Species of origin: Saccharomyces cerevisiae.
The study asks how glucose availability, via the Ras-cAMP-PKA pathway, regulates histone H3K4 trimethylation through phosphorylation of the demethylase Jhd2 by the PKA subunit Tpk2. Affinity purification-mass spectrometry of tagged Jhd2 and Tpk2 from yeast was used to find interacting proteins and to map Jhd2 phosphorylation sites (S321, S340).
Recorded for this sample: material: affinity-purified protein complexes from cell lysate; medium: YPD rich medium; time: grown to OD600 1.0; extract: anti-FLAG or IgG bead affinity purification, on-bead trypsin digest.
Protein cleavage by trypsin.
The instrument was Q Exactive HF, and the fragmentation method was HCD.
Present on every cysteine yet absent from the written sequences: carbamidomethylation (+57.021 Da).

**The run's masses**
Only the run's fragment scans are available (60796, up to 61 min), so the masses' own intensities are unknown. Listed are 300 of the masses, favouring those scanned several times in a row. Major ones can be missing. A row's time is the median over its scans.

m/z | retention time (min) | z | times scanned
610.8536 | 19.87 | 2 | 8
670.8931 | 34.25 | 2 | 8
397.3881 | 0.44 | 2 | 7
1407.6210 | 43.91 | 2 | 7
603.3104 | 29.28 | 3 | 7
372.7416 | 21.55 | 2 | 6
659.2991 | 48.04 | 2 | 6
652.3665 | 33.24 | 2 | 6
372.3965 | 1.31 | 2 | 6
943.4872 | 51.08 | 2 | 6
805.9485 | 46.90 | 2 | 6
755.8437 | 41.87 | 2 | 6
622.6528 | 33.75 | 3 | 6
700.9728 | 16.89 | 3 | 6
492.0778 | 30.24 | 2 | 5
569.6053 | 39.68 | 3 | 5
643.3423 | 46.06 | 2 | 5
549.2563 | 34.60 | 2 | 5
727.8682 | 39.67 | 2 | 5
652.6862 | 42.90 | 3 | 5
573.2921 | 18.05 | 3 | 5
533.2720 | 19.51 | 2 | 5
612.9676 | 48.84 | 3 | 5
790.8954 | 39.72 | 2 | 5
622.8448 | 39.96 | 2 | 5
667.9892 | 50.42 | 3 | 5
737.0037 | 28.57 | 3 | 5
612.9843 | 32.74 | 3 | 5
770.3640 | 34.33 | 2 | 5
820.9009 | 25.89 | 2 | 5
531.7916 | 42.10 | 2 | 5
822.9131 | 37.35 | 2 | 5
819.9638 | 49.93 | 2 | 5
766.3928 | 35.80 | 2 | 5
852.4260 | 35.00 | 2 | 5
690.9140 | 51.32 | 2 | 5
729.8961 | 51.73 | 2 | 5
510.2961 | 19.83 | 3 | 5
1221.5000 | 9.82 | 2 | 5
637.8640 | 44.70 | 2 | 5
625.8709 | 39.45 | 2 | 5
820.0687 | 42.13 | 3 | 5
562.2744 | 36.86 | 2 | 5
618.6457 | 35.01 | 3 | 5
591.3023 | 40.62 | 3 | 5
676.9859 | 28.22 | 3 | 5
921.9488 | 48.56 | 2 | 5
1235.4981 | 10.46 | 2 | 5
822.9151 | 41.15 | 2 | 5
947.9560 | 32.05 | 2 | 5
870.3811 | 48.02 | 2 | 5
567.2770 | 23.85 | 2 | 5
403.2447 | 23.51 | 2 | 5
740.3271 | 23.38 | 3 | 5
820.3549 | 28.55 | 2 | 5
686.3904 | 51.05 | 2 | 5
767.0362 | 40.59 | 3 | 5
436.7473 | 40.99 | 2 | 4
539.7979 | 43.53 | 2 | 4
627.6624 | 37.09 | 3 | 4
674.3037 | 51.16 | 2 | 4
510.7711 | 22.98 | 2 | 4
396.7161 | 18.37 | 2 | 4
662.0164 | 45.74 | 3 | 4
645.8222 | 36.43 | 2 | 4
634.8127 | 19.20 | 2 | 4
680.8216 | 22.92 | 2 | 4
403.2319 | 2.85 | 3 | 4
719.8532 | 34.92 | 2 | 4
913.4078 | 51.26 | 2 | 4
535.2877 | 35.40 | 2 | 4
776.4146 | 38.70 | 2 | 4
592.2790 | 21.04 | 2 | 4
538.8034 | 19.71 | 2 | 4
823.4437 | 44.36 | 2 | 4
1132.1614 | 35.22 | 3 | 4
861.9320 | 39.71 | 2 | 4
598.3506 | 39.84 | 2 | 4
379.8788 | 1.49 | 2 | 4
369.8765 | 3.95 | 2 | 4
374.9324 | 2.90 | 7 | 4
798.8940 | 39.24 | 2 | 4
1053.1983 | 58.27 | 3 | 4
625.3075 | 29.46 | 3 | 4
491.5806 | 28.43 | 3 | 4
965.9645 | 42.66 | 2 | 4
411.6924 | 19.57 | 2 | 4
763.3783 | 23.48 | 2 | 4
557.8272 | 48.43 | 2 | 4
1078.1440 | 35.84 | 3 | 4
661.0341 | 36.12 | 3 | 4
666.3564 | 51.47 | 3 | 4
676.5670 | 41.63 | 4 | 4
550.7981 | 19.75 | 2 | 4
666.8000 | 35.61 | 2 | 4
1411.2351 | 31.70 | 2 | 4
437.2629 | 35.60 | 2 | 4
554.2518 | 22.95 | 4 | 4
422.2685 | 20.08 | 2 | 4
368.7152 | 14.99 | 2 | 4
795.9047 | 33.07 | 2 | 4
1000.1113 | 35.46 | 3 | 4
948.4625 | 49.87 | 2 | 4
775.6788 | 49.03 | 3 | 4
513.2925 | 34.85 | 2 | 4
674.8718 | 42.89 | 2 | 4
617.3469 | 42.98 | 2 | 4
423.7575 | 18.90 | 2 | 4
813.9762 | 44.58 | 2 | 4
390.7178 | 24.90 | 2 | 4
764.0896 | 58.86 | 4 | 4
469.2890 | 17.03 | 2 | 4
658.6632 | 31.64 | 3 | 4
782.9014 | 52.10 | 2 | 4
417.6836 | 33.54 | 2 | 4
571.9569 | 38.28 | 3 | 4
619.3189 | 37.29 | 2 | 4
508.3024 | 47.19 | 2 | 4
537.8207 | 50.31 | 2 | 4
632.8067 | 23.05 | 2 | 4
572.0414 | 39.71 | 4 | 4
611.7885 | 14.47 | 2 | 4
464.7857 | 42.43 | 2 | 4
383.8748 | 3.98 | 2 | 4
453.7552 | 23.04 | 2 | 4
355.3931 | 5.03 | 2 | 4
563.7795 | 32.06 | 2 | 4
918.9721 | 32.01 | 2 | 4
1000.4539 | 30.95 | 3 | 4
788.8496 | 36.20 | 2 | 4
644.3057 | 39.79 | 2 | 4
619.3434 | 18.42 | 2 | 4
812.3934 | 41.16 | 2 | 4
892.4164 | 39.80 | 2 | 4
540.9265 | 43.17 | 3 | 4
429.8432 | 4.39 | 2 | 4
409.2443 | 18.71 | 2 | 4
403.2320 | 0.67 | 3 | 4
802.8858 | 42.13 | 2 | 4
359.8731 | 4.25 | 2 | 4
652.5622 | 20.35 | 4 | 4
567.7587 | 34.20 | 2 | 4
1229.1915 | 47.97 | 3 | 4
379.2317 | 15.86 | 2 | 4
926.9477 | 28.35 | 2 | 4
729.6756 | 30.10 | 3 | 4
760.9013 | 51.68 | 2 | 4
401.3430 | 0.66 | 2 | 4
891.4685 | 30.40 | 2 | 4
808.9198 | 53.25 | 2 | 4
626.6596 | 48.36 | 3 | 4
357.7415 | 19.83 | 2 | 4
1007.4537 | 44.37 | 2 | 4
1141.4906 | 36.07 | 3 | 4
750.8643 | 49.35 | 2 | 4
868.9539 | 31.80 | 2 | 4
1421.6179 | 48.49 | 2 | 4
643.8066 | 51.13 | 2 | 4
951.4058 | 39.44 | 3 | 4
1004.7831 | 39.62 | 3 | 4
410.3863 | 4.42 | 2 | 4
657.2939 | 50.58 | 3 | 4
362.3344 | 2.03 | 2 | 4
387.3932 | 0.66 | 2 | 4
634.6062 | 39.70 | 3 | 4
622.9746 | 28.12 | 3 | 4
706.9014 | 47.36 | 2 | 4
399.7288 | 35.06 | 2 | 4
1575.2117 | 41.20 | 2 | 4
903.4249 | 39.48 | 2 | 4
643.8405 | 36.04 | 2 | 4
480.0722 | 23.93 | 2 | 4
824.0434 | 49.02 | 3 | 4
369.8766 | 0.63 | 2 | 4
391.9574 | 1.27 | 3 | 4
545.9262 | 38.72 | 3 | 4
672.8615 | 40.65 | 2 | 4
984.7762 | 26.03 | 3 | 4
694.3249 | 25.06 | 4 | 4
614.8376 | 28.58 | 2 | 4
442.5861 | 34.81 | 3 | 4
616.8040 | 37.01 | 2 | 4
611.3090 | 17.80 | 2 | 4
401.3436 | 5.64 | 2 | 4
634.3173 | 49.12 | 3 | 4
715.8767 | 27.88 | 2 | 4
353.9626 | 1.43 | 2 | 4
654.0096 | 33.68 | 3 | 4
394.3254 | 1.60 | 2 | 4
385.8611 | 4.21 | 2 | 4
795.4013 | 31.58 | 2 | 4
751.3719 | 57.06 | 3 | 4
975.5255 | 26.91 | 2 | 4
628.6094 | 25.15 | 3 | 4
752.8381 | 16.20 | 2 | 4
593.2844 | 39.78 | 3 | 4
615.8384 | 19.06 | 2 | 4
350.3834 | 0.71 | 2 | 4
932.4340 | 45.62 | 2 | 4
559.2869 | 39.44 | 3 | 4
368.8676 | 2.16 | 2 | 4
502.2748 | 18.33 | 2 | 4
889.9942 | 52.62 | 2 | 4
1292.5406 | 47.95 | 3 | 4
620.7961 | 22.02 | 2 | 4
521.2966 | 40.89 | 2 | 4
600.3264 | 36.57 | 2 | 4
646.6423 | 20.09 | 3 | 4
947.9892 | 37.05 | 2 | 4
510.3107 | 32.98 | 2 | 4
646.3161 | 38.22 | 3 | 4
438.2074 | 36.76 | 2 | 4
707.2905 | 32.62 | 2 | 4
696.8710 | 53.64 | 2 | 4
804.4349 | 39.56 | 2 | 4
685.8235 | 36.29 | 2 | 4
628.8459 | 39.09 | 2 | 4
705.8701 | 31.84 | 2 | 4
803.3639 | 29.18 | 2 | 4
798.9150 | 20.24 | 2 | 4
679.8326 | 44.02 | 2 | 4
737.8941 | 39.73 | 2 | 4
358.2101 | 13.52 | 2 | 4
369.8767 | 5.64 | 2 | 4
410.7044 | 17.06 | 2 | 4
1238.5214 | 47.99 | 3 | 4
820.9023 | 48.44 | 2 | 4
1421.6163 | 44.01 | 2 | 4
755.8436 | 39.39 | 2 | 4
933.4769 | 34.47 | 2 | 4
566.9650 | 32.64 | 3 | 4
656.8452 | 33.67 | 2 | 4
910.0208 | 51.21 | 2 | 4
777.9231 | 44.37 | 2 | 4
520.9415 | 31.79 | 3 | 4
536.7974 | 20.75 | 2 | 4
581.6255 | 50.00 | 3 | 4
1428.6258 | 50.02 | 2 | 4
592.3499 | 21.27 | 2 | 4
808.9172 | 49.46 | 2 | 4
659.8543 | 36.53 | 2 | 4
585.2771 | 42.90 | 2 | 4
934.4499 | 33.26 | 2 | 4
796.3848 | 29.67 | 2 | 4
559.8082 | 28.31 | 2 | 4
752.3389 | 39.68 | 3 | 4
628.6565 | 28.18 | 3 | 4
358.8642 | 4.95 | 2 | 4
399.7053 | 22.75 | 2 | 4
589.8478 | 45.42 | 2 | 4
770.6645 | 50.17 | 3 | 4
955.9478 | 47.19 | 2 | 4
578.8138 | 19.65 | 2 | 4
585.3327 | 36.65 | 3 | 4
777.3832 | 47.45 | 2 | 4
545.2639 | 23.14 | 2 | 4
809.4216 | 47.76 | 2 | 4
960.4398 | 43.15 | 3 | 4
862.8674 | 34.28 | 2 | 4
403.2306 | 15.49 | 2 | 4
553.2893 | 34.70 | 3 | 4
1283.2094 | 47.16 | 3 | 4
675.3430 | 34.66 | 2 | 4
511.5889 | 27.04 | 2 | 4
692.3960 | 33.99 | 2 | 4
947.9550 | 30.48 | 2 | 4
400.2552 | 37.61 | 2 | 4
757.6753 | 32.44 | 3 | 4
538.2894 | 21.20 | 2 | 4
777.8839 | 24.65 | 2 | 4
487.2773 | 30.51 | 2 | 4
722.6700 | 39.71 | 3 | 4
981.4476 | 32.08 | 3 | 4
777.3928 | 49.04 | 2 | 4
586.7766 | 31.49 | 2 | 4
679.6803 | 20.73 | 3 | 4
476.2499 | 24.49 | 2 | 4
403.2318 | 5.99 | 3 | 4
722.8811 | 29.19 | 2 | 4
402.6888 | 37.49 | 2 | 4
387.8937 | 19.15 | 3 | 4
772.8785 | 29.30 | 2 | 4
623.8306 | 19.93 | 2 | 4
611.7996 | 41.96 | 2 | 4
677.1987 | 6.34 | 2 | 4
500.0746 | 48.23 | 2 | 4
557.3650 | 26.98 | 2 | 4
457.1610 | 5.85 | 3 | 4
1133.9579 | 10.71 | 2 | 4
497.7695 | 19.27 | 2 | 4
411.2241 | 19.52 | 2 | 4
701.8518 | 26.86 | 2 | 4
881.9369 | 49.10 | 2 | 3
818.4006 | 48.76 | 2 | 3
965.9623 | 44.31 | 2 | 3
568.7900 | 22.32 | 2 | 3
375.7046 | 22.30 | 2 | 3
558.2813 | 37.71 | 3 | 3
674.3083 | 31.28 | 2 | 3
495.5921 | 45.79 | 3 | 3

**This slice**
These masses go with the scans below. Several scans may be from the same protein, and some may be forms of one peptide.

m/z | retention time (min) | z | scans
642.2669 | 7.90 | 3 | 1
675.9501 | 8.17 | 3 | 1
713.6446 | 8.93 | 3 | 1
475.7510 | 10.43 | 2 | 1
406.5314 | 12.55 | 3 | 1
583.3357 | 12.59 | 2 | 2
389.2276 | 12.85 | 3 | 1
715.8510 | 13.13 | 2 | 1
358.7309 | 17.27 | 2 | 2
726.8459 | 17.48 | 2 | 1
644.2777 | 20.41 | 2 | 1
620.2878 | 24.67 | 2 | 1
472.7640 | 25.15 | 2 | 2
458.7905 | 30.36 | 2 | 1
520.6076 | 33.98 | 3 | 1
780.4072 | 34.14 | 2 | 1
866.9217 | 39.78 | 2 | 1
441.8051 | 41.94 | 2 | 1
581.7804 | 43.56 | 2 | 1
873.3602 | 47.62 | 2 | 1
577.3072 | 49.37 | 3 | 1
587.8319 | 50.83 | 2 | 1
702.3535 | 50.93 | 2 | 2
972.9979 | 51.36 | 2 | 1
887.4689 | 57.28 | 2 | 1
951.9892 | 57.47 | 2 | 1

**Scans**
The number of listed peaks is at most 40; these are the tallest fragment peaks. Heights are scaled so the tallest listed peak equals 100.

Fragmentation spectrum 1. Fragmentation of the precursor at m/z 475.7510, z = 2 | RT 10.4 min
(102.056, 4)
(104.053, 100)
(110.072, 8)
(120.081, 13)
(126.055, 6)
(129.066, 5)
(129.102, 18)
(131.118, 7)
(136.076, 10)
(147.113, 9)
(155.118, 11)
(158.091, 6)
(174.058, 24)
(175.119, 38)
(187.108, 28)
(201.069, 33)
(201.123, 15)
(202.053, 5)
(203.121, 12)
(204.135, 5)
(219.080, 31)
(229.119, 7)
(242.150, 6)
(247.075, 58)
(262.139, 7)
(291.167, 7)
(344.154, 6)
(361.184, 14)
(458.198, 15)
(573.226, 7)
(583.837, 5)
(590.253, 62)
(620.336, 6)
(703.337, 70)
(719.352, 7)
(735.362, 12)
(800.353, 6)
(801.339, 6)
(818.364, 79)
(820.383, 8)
Best match: LQQTAFDK
Certainty: 90%
Competing matches: none close
Annotated peaks: 147.113: y1+; 262.139: y2+; 242.150: b2+; 129.102: y1-H2O+; 820.383: y7-NH3+; 120.081: imm(F)
Probable second peptide in the scan: MDLDNGER/2 at m/z 475.21, with 175.119: y1+; 247.075: b2+; 361.184: y3+; 590.253: y5+; 703.337: y6+; 818.364: y7+

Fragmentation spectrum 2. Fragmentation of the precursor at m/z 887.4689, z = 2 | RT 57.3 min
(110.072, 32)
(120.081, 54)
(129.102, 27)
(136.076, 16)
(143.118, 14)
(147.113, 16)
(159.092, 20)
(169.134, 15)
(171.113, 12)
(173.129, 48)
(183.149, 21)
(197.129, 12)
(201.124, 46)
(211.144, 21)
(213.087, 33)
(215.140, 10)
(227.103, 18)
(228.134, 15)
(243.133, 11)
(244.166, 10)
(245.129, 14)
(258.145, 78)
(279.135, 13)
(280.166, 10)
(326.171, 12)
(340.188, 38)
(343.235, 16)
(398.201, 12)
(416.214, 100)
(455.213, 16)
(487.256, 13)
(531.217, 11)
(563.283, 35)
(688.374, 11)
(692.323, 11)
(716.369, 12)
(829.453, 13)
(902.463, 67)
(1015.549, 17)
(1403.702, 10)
Best match: SLGLSSDVLPLEFPGDK
Certainty: 99%
Competing matches: none close
Annotated peaks: 147.113: y1+; 416.214: y4+; 563.283: y5+; 692.323: y6+; 902.463: y8+; 1015.549: y9+; 1403.702: y13+; 201.124: b2+; 258.145: b3+; 129.102: y1-H2O+; 398.201: y4-H2O+; 173.129: a2+; 143.118: internal LG-CO; 171.113: internal LG; 183.149: internal LP-CO; 211.144: internal LP; 215.140: internal LE-CO; 243.133: internal LE; 245.129: internal FP; 340.188: internal PLE; 487.256: internal PLEF; 120.081: imm(F)

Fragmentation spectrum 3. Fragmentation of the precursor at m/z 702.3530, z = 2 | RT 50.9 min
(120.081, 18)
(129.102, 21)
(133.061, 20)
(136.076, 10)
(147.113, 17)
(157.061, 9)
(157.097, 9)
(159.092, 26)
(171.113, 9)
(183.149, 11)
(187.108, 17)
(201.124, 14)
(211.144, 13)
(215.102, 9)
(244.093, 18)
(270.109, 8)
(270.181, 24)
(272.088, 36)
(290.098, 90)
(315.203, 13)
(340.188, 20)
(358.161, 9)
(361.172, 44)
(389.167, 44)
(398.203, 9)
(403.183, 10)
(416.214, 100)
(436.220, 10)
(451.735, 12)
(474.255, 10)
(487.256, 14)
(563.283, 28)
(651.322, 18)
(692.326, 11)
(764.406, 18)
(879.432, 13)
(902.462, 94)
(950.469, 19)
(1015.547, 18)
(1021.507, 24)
Relative to scan 2, the neutral mass is about 370.23 Da lighter. Shared peaks include that scan's y1+, y4+, y5+, y6+, y8+ and y9+.
Best match: SSDVLPLEFPGDK
Certainty: 99%
Competing matches: none close
Annotated peaks: 147.113: y1+; 416.214: y4+; 563.283: y5+; 692.326: y6+; 902.462: y8+; 451.735: y8++; 1015.547: y9+; 290.098: b3+; 389.167: b4+; 129.102: y1-H2O+; 398.203: y4-H2O+; 157.061: b2-H2O+; 272.088: b3-H2O+; 361.172: a4+; 183.149: internal LP-CO; 187.108: internal DV-CO; 211.144: internal LP; 215.102: internal DV; 270.109: internal PGD; 340.188: internal PLE; 487.256: internal PLEF; 120.081: imm(F)

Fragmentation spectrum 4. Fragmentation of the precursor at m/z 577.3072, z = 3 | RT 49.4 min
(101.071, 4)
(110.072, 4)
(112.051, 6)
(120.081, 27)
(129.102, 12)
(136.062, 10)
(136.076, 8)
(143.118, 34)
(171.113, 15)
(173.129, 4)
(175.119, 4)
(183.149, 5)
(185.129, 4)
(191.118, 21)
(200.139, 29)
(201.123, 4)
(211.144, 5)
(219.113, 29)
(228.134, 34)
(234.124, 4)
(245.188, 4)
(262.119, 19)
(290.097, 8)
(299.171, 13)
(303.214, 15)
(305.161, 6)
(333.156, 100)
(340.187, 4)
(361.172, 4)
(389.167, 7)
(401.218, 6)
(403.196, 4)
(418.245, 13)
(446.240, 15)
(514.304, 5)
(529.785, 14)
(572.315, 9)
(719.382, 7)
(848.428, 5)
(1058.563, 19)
Best match: GLSSDVLPLEFPGDKR
Certainty: 99%
Competing matches: none close
Annotated peaks: 175.119: y1+; 303.214: y2+; 418.245: y3+; 572.315: y5+; 719.382: y6+; 848.428: y7+; 1058.563: y9+; 529.785: y9++; 171.113: b2+; 401.218: y3-NH3+; 143.118: a2+; 290.097: internal SSD; 340.187: internal PLE; 389.167: internal SSDV; 120.081: imm(F)

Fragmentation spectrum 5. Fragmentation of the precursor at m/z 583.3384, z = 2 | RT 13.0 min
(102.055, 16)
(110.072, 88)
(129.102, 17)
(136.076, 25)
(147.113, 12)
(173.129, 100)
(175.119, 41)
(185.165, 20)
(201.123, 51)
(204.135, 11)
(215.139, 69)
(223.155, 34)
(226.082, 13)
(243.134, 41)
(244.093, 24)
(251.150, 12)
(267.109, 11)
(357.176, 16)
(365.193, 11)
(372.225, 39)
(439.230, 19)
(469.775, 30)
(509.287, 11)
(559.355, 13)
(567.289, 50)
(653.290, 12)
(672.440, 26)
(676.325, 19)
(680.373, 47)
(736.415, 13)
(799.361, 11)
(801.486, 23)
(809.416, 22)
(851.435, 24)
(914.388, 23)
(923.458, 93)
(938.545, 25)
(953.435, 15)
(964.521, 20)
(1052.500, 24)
Best match: VQHEIITGLR
Certainty: 99%
Competing matches: none close
Annotated peaks: 175.119: y1+; 559.355: y5+; 672.440: y6+; 801.486: y7+; 938.545: y8+; 469.775: y8++; 365.193: b3+; 102.055: imm(E); 110.072: imm(H)

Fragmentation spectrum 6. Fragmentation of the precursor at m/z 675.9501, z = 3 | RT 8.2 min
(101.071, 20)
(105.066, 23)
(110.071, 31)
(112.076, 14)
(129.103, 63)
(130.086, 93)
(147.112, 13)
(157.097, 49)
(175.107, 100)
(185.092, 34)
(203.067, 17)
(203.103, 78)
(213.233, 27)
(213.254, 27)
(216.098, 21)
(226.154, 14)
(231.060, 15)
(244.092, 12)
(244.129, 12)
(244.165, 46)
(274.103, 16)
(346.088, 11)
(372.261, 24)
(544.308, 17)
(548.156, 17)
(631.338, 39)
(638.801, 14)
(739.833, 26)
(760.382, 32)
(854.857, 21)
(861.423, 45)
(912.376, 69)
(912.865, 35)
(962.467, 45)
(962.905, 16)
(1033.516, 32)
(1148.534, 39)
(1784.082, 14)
Best match: TTDDDSDQDATTESGDKPK
Certainty: 99%
Competing matches: none close
Annotated peaks: 147.112: y1+; 244.165: y2+; 372.261: y3+; 544.308: y5+; 631.338: y6+; 760.382: y7+; 861.423: y8+; 962.467: y9+; 1033.516: y10+; 1148.534: y11+; 638.801: y12++; 739.833: y14++; 854.857: y16++; 912.376: y17++; 962.905: y18++; 203.103: b2+; 129.103: y1-H2O+; 130.086: y1-NH3+; 226.154: y2-H2O+; 185.092: b2-H2O+; 175.107: a2+; 203.067: internal DS; 216.098: internal DQ-CO; 231.060: internal DD; 244.092: internal DQ; 244.129: internal DK; 274.103: internal ESG; 346.088: internal DDD; 101.071: imm(Q)

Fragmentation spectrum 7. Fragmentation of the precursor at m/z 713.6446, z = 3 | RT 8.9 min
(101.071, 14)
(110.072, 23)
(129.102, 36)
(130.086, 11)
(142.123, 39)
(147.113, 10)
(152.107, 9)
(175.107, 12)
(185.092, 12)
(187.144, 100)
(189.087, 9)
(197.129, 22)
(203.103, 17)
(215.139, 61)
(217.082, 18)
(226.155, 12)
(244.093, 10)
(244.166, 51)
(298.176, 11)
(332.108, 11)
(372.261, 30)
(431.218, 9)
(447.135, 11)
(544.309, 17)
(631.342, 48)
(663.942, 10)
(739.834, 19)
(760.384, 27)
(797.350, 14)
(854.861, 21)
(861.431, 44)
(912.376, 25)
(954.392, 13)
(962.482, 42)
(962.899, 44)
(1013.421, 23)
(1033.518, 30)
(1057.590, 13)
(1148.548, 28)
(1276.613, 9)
Compared with scan 6, this peptide measures about 113.08 Da heavier. The peaks in common include that scan's y8+, y9+, y10+, y11+, y14++, y16++, y17++ and y18++.
Best match: ITTDDDSDQDATTESGDKPK
Certainty: 99%
Competing matches: none close
Annotated peaks: 147.113: y1+; 244.166: y2+; 372.261: y3+; 544.309: y5+; 631.342: y6+; 760.384: y7+; 861.431: y8+; 962.482: y9+; 1033.518: y10+; 1148.548: y11+; 1276.613: y12+; 739.834: y14++; 797.350: y15++; 854.861: y16++; 912.376: y17++; 962.899: y18++; 1013.421: y19++; 215.139: b2+; 431.218: b4+; 129.102: y1-H2O+; 130.086: y1-NH3+; 226.155: y2-H2O+; 954.392: y18-NH3++; 197.129: b2-H2O+; 298.176: b3-H2O+; 187.144: a2+; 175.107: internal TT-CO; 185.092: internal TT-H2O; 189.087: internal TD-CO; 203.103: internal TT; 217.082: internal TD; 244.093: internal DQ; 332.108: internal TDD; 447.135: internal TDDD; 101.071: imm(Q)

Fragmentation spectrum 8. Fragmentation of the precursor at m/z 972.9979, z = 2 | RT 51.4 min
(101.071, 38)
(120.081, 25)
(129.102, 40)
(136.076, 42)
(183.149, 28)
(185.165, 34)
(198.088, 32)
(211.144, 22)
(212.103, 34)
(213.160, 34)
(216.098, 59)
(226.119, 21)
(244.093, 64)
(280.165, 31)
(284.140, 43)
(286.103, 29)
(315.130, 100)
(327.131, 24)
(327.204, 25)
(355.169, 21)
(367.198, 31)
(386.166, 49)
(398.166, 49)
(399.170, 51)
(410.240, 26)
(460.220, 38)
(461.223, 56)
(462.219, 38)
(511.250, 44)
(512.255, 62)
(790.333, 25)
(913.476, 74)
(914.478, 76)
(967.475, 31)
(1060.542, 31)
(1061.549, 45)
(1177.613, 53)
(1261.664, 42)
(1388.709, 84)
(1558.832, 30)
Best match: LVNTEPNPITFDLTNEK
Certainty: 90%
Competing matches: none close
Annotated peaks: 967.475: y8+; 1177.613: y10+; 1388.709: y12+; 213.160: b2+; 327.204: b3+; 129.102: y1-H2O+; 410.240: b4-H2O+; 185.165: a2+; 120.081: imm(F)

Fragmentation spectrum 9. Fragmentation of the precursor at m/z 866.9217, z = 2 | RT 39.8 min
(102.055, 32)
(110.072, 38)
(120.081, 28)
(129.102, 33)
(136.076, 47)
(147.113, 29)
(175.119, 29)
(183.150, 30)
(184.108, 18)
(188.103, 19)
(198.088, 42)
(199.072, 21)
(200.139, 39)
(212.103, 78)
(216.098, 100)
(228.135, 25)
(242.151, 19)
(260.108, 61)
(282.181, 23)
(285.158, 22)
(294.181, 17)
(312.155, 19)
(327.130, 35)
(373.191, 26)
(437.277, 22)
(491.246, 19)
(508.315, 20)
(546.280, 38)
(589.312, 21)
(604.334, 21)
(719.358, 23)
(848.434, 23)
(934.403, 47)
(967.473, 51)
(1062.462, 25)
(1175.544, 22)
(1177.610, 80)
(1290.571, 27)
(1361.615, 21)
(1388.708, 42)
Compared with scan 8, this peptide measures about 212.15 Da lighter. Recurring here: that scan's y8+, y10+ and y12+.
Best match: NTEPNPITFDLTNEK
Certainty: 99%
Competing matches: none close
Annotated peaks: 147.113: y1+; 491.246: y4+; 604.334: y5+; 719.358: y6+; 967.473: y8+; 1177.610: y10+; 589.312: y10++; 1388.708: y12+; 216.098: b2+; 129.102: y1-H2O+; 198.088: b2-H2O+; 199.072: b2-NH3+; 327.130: b3-H2O+; 188.103: a2+; 102.055: imm(E); 120.081: imm(F)

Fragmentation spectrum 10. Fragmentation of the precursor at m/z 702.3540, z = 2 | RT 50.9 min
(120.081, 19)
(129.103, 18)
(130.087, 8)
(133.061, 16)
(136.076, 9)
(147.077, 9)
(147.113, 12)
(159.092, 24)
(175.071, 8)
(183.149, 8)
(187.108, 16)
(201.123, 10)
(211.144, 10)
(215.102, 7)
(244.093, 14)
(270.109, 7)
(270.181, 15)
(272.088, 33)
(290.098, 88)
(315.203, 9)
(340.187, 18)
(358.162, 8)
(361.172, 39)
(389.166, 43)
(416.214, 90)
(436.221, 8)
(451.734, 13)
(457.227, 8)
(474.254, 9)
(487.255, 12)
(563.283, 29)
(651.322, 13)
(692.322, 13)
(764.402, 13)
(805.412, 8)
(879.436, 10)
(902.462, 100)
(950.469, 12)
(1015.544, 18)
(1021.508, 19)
Same precursor as scan 3 and at about the same time. Recurring here: that scan's b4+, y1+, y4+, y5+, y6+, y8+, y8++ and y9+.
Best match: SSDVLPLEFPGDK
Certainty: 99%
Competing matches: none close
Annotated peaks: 147.113: y1+; 416.214: y4+; 563.283: y5+; 692.322: y6+; 805.412: y7+; 902.462: y8+; 451.734: y8++; 1015.544: y9+; 175.071: b2+; 290.098: b3+; 389.166: b4+; 129.103: y1-H2O+; 130.087: y1-NH3+; 272.088: b3-H2O+; 147.077: a2+; 361.172: a4+; 183.149: internal LP-CO; 187.108: internal DV-CO; 211.144: internal LP; 215.102: internal DV; 270.109: internal PGD; 340.187: internal PLE; 487.255: internal PLEF; 120.081: imm(F)

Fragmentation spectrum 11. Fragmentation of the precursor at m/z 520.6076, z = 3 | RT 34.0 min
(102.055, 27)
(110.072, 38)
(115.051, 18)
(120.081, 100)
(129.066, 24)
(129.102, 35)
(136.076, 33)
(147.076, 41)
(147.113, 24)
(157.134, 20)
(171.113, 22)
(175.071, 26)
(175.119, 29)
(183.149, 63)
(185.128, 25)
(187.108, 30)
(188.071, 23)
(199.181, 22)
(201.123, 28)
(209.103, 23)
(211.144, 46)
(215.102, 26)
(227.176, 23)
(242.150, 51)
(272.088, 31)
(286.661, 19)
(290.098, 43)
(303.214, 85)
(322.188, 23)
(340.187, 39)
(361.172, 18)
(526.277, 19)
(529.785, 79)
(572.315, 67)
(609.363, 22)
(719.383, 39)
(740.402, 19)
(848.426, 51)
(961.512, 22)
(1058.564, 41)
Compared with scan 10, this peptide measures about 156.11 Da heavier. Shared peaks include that scan's b2+ and b3+. Moved by the same mass: that scan's y1+ to 303.214 (y2+ here), y4+ to 572.315 (y5+ here), y5+ to 719.383 (y6+ here), y6+ to 848.426 (y7+ here), y7+ to 961.512 (y8+ here).
Best match: SSDVLPLEFPGDKR
Certainty: 99%
Competing matches: none close
Annotated peaks: 175.119: y1+; 303.214: y2+; 572.315: y5+; 286.661: y5++; 719.383: y6+; 848.426: y7+; 961.512: y8+; 1058.564: y9+; 529.785: y9++; 175.071: b2+; 290.098: b3+; 272.088: b3-H2O+; 147.076: a2+; 183.149: internal LP-CO; 187.108: internal DV-CO; 211.144: internal LP; 215.102: internal DV; 340.187: internal PLE; 102.055: imm(E); 120.081: imm(F)

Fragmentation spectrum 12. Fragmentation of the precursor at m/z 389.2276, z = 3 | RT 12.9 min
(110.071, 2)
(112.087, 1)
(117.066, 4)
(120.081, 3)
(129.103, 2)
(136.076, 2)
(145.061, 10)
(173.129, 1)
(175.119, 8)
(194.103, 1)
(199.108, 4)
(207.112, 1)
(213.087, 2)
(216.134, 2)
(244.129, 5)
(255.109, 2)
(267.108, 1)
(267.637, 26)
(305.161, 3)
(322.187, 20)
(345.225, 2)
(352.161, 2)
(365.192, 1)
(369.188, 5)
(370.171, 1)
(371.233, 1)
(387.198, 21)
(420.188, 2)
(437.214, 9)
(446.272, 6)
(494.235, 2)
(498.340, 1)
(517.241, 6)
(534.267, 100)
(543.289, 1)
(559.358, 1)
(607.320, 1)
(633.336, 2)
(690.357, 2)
Same neutral mass as scan 5, at another charge and at about the same time. The peaks in common include scan 5's b3+, y1+ and y5+.
Best match: VQHEIITGLR
Certainty: 90%
Competing matches: none close
Annotated peaks: 175.119: y1+; 345.225: y3+; 446.272: y4+; 559.358: y5+; 365.192: b3+; 494.235: b4+; 607.320: b5+; 110.071: imm(H); 112.087: imm(R-NH3)

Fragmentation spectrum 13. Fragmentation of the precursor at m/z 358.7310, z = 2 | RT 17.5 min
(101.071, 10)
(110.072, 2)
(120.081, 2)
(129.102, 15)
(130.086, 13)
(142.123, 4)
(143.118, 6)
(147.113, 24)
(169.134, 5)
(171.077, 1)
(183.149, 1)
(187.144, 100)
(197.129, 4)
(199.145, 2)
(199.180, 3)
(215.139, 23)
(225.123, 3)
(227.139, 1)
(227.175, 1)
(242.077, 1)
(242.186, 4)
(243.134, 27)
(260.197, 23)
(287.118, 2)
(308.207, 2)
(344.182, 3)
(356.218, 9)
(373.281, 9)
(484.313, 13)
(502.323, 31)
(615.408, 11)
Best match: no confident match

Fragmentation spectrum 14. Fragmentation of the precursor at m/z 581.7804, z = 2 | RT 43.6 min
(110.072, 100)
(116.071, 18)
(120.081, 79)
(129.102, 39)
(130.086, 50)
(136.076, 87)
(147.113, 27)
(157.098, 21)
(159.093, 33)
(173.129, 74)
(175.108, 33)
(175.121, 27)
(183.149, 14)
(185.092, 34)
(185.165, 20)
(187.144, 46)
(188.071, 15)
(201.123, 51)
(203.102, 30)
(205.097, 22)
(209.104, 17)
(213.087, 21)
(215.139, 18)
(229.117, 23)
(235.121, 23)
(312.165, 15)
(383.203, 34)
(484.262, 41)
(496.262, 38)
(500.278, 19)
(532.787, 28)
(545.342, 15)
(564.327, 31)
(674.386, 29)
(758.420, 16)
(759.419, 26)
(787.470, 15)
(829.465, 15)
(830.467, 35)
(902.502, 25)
Best match: no confident match

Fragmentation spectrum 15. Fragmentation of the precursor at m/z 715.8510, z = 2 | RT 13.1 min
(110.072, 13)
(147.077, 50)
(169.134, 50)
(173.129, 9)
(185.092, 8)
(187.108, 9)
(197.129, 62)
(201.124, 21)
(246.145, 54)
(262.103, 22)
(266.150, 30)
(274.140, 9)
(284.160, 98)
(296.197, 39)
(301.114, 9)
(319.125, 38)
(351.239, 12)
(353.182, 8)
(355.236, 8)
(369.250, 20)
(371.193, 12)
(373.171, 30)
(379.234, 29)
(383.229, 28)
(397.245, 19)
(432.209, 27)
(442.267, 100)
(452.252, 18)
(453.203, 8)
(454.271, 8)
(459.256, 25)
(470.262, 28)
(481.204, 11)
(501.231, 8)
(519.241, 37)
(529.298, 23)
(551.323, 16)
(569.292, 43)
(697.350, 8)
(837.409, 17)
Best match: IDDHLGSYAPNTK
Certainty: 90%
Competing matches: none close
Annotated peaks: 459.256: y4+; 837.409: y8+; 481.204: b4+; 201.124: a2+; 110.072: imm(H)

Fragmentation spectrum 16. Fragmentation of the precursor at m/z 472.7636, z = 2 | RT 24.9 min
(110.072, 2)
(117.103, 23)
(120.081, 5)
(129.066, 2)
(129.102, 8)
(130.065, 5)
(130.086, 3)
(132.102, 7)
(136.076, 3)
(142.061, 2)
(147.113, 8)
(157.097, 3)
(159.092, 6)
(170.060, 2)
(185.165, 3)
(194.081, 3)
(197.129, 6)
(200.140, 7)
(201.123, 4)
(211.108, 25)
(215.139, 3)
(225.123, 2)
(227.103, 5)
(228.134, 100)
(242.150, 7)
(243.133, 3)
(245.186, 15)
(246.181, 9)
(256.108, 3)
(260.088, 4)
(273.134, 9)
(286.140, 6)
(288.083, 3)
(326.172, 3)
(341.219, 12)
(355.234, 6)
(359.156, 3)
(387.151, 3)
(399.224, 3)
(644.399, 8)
Best match: NWGVEIVK
Certainty: 60%
Competing matches: something unlisted (40%)
Annotated peaks: 147.113: y1+; 246.181: y2+; 644.399: y6+; 129.102: y1-H2O+; 130.086: y1-NH3+; 273.134: a2+; 159.092: imm(W)

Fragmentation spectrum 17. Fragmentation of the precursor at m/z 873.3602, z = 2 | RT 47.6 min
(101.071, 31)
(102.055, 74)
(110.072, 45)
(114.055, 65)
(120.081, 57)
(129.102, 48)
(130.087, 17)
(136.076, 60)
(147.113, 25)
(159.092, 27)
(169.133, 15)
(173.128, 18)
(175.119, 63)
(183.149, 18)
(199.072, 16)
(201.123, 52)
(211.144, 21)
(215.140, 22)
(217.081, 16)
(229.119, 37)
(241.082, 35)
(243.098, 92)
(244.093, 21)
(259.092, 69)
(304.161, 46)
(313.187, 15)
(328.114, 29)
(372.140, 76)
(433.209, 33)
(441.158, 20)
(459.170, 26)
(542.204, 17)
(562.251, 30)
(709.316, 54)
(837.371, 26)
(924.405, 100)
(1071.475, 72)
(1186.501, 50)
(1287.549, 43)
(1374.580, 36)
Best match: [+42.0106]-AEESTDFSQFEEER
Certainty: 99%
Competing matches: none close
Annotated peaks: 175.119: y1+; 304.161: y2+; 562.251: y4+; 709.316: y5+; 837.371: y6+; 924.405: y7+; 1071.475: y8+; 1186.501: y9+; 1287.549: y10+; 1374.580: y11+; 114.055: b1+; 243.098: b2+; 372.140: b3+; 459.170: b4+; 441.158: b4-H2O+; 542.204: b5-H2O+; 199.072: internal ES-H2O; 217.081: internal ES; 241.082: internal EE-H2O; 259.092: internal EE; 101.071: imm(Q); 102.055: imm(E); 120.081: imm(F)

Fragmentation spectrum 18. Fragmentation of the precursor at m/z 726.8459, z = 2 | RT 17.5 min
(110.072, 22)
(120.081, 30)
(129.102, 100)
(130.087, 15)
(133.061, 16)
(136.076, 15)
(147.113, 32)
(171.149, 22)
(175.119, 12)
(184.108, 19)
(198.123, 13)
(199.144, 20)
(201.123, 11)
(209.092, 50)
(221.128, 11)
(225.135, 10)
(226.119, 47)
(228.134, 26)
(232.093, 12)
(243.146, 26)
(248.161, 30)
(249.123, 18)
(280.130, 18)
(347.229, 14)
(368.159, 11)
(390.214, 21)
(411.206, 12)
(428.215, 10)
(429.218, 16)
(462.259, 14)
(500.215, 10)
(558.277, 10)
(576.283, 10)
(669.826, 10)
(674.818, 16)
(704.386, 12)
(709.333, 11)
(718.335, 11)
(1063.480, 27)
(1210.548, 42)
Best match: NKFDEDLEDVTK
Certainty: 99%
Competing matches: none close
Annotated peaks: 147.113: y1+; 248.161: y2+; 347.229: y3+; 462.259: y4+; 704.386: y6+; 1063.480: y9+; 1210.548: y10+; 669.826: y11++; 243.146: b2+; 390.214: b3+; 129.102: y1-H2O+; 130.087: y1-NH3+; 225.135: b2-H2O+; 226.119: b2-NH3+; 718.335: parent-NH3++; 201.123: internal VT; 120.081: imm(F)

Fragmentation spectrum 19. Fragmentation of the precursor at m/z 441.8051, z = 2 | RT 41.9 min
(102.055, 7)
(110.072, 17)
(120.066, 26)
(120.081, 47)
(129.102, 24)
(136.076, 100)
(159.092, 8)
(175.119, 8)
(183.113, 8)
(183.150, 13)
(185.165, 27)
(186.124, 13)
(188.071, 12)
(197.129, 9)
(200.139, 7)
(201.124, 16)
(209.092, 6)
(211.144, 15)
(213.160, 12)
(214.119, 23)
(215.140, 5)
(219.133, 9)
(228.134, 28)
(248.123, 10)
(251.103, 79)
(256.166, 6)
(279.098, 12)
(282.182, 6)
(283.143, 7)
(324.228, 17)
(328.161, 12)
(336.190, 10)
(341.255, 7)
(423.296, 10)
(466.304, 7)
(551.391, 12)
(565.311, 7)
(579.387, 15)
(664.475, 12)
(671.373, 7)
Best match: IKVPILVT
Certainty: 50%
Competing matches: LKVPILVT (50%)
Annotated peaks (top candidate): 120.066: y1+; 219.133: y2+; 341.255: b3+; 551.391: b5+; 664.475: b6+; 102.055: y1-H2O+; 201.124: y2-H2O+; 324.228: b3-NH3+; 211.144: b4-NH3++

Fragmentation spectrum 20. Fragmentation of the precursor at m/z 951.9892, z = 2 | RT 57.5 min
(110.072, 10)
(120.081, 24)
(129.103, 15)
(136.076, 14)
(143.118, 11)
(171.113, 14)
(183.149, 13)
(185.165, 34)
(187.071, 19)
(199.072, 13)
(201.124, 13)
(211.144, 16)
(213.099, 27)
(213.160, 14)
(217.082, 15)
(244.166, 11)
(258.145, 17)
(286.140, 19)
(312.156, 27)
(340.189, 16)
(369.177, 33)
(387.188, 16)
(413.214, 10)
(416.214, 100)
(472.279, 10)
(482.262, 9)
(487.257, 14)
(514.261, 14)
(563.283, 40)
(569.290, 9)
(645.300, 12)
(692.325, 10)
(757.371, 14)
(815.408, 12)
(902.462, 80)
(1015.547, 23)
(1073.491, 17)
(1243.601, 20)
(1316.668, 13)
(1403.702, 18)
Relative to scan 2, this peptide measures about 129.04 Da heavier. Recurring here: that scan's y4+, y5+, y6+, y8+, y9+ and y13+. Moved by the same mass: that scan's b3+ to 387.188 (b4+ here).
Best match: ESLGLSSDVLPLEFPGDK
Certainty: 99%
Competing matches: none close
Annotated peaks: 416.214: y4+; 563.283: y5+; 692.325: y6+; 902.462: y8+; 1015.547: y9+; 1316.668: y12+; 1403.702: y13+; 217.082: b2+; 387.188: b4+; 129.103: y1-H2O+; 199.072: b2-H2O+; 312.156: b3-H2O+; 369.177: b4-H2O+; 482.262: b5-H2O+; 569.290: b6-H2O+; 143.118: internal LG-CO; 171.113: internal LG; 183.149: internal LP-CO; 185.165: internal VL-CO; 201.124: internal SL; 211.144: internal LP; 213.160: internal VL; 258.145: internal SLG; 340.189: internal PLE; 487.257: internal PLEF; 120.081: imm(F)

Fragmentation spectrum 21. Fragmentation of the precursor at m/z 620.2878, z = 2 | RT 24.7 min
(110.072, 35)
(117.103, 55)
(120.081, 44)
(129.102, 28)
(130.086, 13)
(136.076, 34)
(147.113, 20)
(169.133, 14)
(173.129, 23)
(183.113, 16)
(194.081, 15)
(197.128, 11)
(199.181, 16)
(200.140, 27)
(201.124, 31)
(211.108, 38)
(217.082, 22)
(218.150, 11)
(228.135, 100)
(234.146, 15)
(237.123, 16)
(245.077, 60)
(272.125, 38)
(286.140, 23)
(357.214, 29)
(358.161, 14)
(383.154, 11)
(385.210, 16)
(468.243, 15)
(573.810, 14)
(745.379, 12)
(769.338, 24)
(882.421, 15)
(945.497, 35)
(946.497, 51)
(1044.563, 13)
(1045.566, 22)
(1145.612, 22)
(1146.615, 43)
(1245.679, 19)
Best match: DELLSDAYDAK
Certainty: 99%
Competing matches: none close
Annotated peaks: 147.113: y1+; 218.150: y2+; 769.338: y7+; 882.421: y8+; 245.077: b2+; 358.161: b3+; 129.102: y1-H2O+; 130.086: y1-NH3+; 200.140: y2-H2O+; 201.124: y2-NH3+; 217.082: a2+; 136.076: imm(Y)

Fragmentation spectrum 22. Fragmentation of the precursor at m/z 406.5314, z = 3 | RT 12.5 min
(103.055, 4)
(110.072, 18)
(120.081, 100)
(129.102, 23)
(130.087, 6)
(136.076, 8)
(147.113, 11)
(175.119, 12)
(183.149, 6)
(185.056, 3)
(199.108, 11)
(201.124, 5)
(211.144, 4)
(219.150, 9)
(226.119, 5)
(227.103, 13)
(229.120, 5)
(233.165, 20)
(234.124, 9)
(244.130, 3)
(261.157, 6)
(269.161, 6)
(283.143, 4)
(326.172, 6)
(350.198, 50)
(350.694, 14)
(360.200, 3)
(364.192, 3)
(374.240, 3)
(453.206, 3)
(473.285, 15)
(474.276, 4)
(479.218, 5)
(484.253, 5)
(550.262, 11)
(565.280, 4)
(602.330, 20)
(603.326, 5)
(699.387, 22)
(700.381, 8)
Best match: FIDDDKTNHL
Certainty: 65%
Competing matches: something unlisted (35%)
Annotated peaks: 269.161: y2+; 484.253: y4+; 364.192: y6++; 479.218: y8++; 261.157: b2+; 233.165: a2+; 110.072: imm(H); 120.081: imm(F)

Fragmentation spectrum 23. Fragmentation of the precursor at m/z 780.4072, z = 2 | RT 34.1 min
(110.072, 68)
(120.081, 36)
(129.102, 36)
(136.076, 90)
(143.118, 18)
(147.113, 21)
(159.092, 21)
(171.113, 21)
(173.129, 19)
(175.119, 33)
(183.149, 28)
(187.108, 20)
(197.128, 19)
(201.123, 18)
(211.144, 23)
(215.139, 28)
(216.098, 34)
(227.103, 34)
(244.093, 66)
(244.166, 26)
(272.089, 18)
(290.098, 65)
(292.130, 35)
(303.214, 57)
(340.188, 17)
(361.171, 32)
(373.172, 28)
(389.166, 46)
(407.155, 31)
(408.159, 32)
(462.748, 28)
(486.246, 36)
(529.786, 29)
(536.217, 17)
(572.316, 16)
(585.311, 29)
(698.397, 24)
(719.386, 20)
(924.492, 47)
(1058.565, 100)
The same neutral mass as scan 11, at another charge and at about the same time. Recurring here: that scan's b3+, y1+, y2+, y5+, y6+, y9+ and y9++.
Best match: SSDVLPLEFPGDKR
Certainty: 99%
Competing matches: none close
Annotated peaks: 175.119: y1+; 303.214: y2+; 572.316: y5+; 719.386: y6+; 1058.565: y9+; 529.786: y9++; 290.098: b3+; 389.166: b4+; 272.089: b3-H2O+; 361.171: a4+; 340.188: internal PLE; 120.081: imm(F)

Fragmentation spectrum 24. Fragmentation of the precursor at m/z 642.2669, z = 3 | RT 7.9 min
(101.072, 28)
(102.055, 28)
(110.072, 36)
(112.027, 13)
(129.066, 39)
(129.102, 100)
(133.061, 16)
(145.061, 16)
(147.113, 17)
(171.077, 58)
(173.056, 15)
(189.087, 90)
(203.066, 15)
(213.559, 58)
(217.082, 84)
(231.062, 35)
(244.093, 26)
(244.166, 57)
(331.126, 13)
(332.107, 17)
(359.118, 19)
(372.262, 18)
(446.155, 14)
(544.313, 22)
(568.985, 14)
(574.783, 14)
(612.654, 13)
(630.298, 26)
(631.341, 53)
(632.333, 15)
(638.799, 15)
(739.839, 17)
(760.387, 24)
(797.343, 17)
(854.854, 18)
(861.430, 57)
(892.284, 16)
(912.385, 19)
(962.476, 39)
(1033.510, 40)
Against scan 6, this peptide measures about 101.05 Da lighter. Recurring here: scan 6's y7+, y8+, y9+, y10+, y12++, y14++, y16++ and y17++.
Best match: TDDDSDQDATTESGDKPK
Certainty: 99%
Competing matches: none close
Annotated peaks: 147.113: y1+; 244.166: y2+; 372.262: y3+; 544.313: y5+; 631.341: y6+; 760.387: y7+; 861.430: y8+; 962.476: y9+; 1033.510: y10+; 574.783: y11++; 638.799: y12++; 739.839: y14++; 797.343: y15++; 854.854: y16++; 912.385: y17++; 217.082: b2+; 332.107: b3+; 892.284: b8+; 129.102: y1-H2O+; 630.298: y12-NH3++; 189.087: a2+; 145.061: internal SG; 173.056: internal GD; 203.066: internal DS; 231.062: internal DD; 244.093: internal DQ; 331.126: internal SDQ; 359.118: internal DQD; 446.155: internal DSDQ; 101.072: imm(Q); 102.055: imm(E)

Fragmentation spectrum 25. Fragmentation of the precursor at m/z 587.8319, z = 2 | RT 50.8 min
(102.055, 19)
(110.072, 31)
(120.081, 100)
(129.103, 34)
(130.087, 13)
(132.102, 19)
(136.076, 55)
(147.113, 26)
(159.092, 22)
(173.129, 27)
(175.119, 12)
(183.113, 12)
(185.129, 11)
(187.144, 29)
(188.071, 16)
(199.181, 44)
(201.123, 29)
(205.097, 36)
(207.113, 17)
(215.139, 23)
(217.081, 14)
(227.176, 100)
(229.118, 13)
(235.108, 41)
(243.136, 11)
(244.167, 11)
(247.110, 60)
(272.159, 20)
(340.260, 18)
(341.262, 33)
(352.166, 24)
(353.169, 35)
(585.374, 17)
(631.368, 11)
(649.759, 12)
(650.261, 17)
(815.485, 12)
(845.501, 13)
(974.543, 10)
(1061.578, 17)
Best match: LSETIEELLK
Certainty: 90%
Competing matches: none close
Annotated peaks: 147.113: y1+; 631.368: y5+; 845.501: y7+; 974.543: y8+; 1061.578: y9+; 201.123: b2+; 129.103: y1-H2O+; 130.087: y1-NH3+; 183.113: b2-H2O+; 173.129: a2+; 102.055: imm(E)

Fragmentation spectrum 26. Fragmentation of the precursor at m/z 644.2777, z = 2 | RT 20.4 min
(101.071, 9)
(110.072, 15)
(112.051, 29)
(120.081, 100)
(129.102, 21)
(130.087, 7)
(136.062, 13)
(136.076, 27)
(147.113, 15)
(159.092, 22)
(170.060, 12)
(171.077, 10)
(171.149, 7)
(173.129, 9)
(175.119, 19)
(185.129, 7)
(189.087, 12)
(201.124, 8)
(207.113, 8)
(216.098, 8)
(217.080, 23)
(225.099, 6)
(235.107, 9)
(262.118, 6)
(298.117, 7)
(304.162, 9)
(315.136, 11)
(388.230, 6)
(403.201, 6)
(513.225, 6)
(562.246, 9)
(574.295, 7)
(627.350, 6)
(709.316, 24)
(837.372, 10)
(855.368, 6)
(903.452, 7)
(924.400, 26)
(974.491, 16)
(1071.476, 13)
Relative to scan 17, the neutral mass is about 458.16 Da lighter. Recurring here: scan 17's y1+, y2+, y4+, y5+, y6+, y7+ and y8+.
Best match: TDFSQFEEER
Certainty: 99%
Competing matches: none close
Annotated peaks: 175.119: y1+; 304.162: y2+; 562.246: y4+; 709.316: y5+; 837.372: y6+; 924.400: y7+; 1071.476: y8+; 217.080: b2+; 855.368: b7+; 189.087: a2+; 207.113: internal FS-CO; 216.098: internal SQ; 235.107: internal FS; 101.071: imm(Q); 120.081: imm(F)

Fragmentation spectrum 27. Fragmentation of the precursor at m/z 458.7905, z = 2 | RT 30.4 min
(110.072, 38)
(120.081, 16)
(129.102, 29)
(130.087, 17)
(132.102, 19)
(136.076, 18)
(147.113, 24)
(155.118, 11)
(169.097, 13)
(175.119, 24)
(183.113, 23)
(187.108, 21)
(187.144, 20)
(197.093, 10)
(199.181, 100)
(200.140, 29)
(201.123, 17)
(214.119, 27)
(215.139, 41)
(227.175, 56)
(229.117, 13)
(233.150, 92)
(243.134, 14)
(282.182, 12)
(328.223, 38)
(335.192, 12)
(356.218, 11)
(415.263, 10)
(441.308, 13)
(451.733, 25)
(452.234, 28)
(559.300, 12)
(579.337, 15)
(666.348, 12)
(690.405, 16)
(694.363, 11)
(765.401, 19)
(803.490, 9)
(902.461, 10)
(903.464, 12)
Best match: ILELLSTK
Certainty: 99%
Competing matches: none close
Annotated peaks: 147.113: y1+; 335.192: y3+; 690.405: y6+; 803.490: y7+; 227.175: b2+; 356.218: b3+; 129.102: y1-H2O+; 130.087: y1-NH3+; 199.181: a2+; 328.223: a3+

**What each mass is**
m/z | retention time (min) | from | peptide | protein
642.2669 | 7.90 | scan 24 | TDDDSDQDATTESGDKPK | KEX1
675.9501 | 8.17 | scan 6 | TTDDDSDQDATTESGDKPK | KEX1
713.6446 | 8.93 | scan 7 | ITTDDDSDQDATTESGDKPK | KEX1
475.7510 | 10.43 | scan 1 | LQQTAFDK | TMA19
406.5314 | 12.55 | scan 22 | FIDDDKTNHL (uncertain) | RDI1, if the peptide is right
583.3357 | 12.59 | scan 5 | VQHEIITGLR | RDI1
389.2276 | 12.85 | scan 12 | VQHEIITGLR | RDI1
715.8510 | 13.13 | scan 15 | IDDHLGSYAPNTK | RDI1
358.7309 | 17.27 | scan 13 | not assigned | -
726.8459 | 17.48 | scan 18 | NKFDEDLEDVTK | KEX1
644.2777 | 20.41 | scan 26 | TDFSQFEEER | RDI1
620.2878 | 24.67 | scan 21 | DELLSDAYDAK | TMA19
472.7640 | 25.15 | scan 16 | NWGVEIVK (uncertain) | RDI1, if the peptide is right
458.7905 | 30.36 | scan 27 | ILELLSTK | CRM1
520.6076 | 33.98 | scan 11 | SSDVLPLEFPGDKR | RDI1
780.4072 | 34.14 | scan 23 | SSDVLPLEFPGDKR | RDI1
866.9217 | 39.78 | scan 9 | NTEPNPITFDLTNEK | RDI1
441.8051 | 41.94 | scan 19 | IKVPILVT (I or L uncertain) | UTP18 (or a close relative)
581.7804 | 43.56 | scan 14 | not assigned | -
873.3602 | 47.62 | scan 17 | [+42.0106]-AEESTDFSQFEEER | RDI1
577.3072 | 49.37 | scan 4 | GLSSDVLPLEFPGDKR | RDI1
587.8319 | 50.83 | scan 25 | LSETIEELLK | HYR1
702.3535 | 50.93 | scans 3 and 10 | SSDVLPLEFPGDK | RDI1
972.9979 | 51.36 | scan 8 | LVNTEPNPITFDLTNEK | RDI1
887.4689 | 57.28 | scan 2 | SLGLSSDVLPLEFPGDK | RDI1
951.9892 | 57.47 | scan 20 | ESLGLSSDVLPLEFPGDK | RDI1

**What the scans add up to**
- Scans 1 and 21: 2 peptides of Translationally-controlled tumor protein homolog (TMA19, P35691). These scans cover residues 11-21 and 73-80 of its 167 residues.
- Scans 2, 3, 4, 5, 8, 9, 10, 11, 12, 15, 17, 20, 23 and 26: 11 peptides of Rho GDP-dissociation inhibitor (RDI1, Q12434). These scans cover residues 2-15, 46-64, 74-90, 116-125 and 140-152 of its 202 residues. Scans 16 and 22 may belong here too.
- Scans 6, 7, 18 and 24: 4 peptides of Pheromone-processing carboxypeptidase KEX1 (KEX1, P09620). These scans cover residues 160-171 and 503-522 of its 729 residues.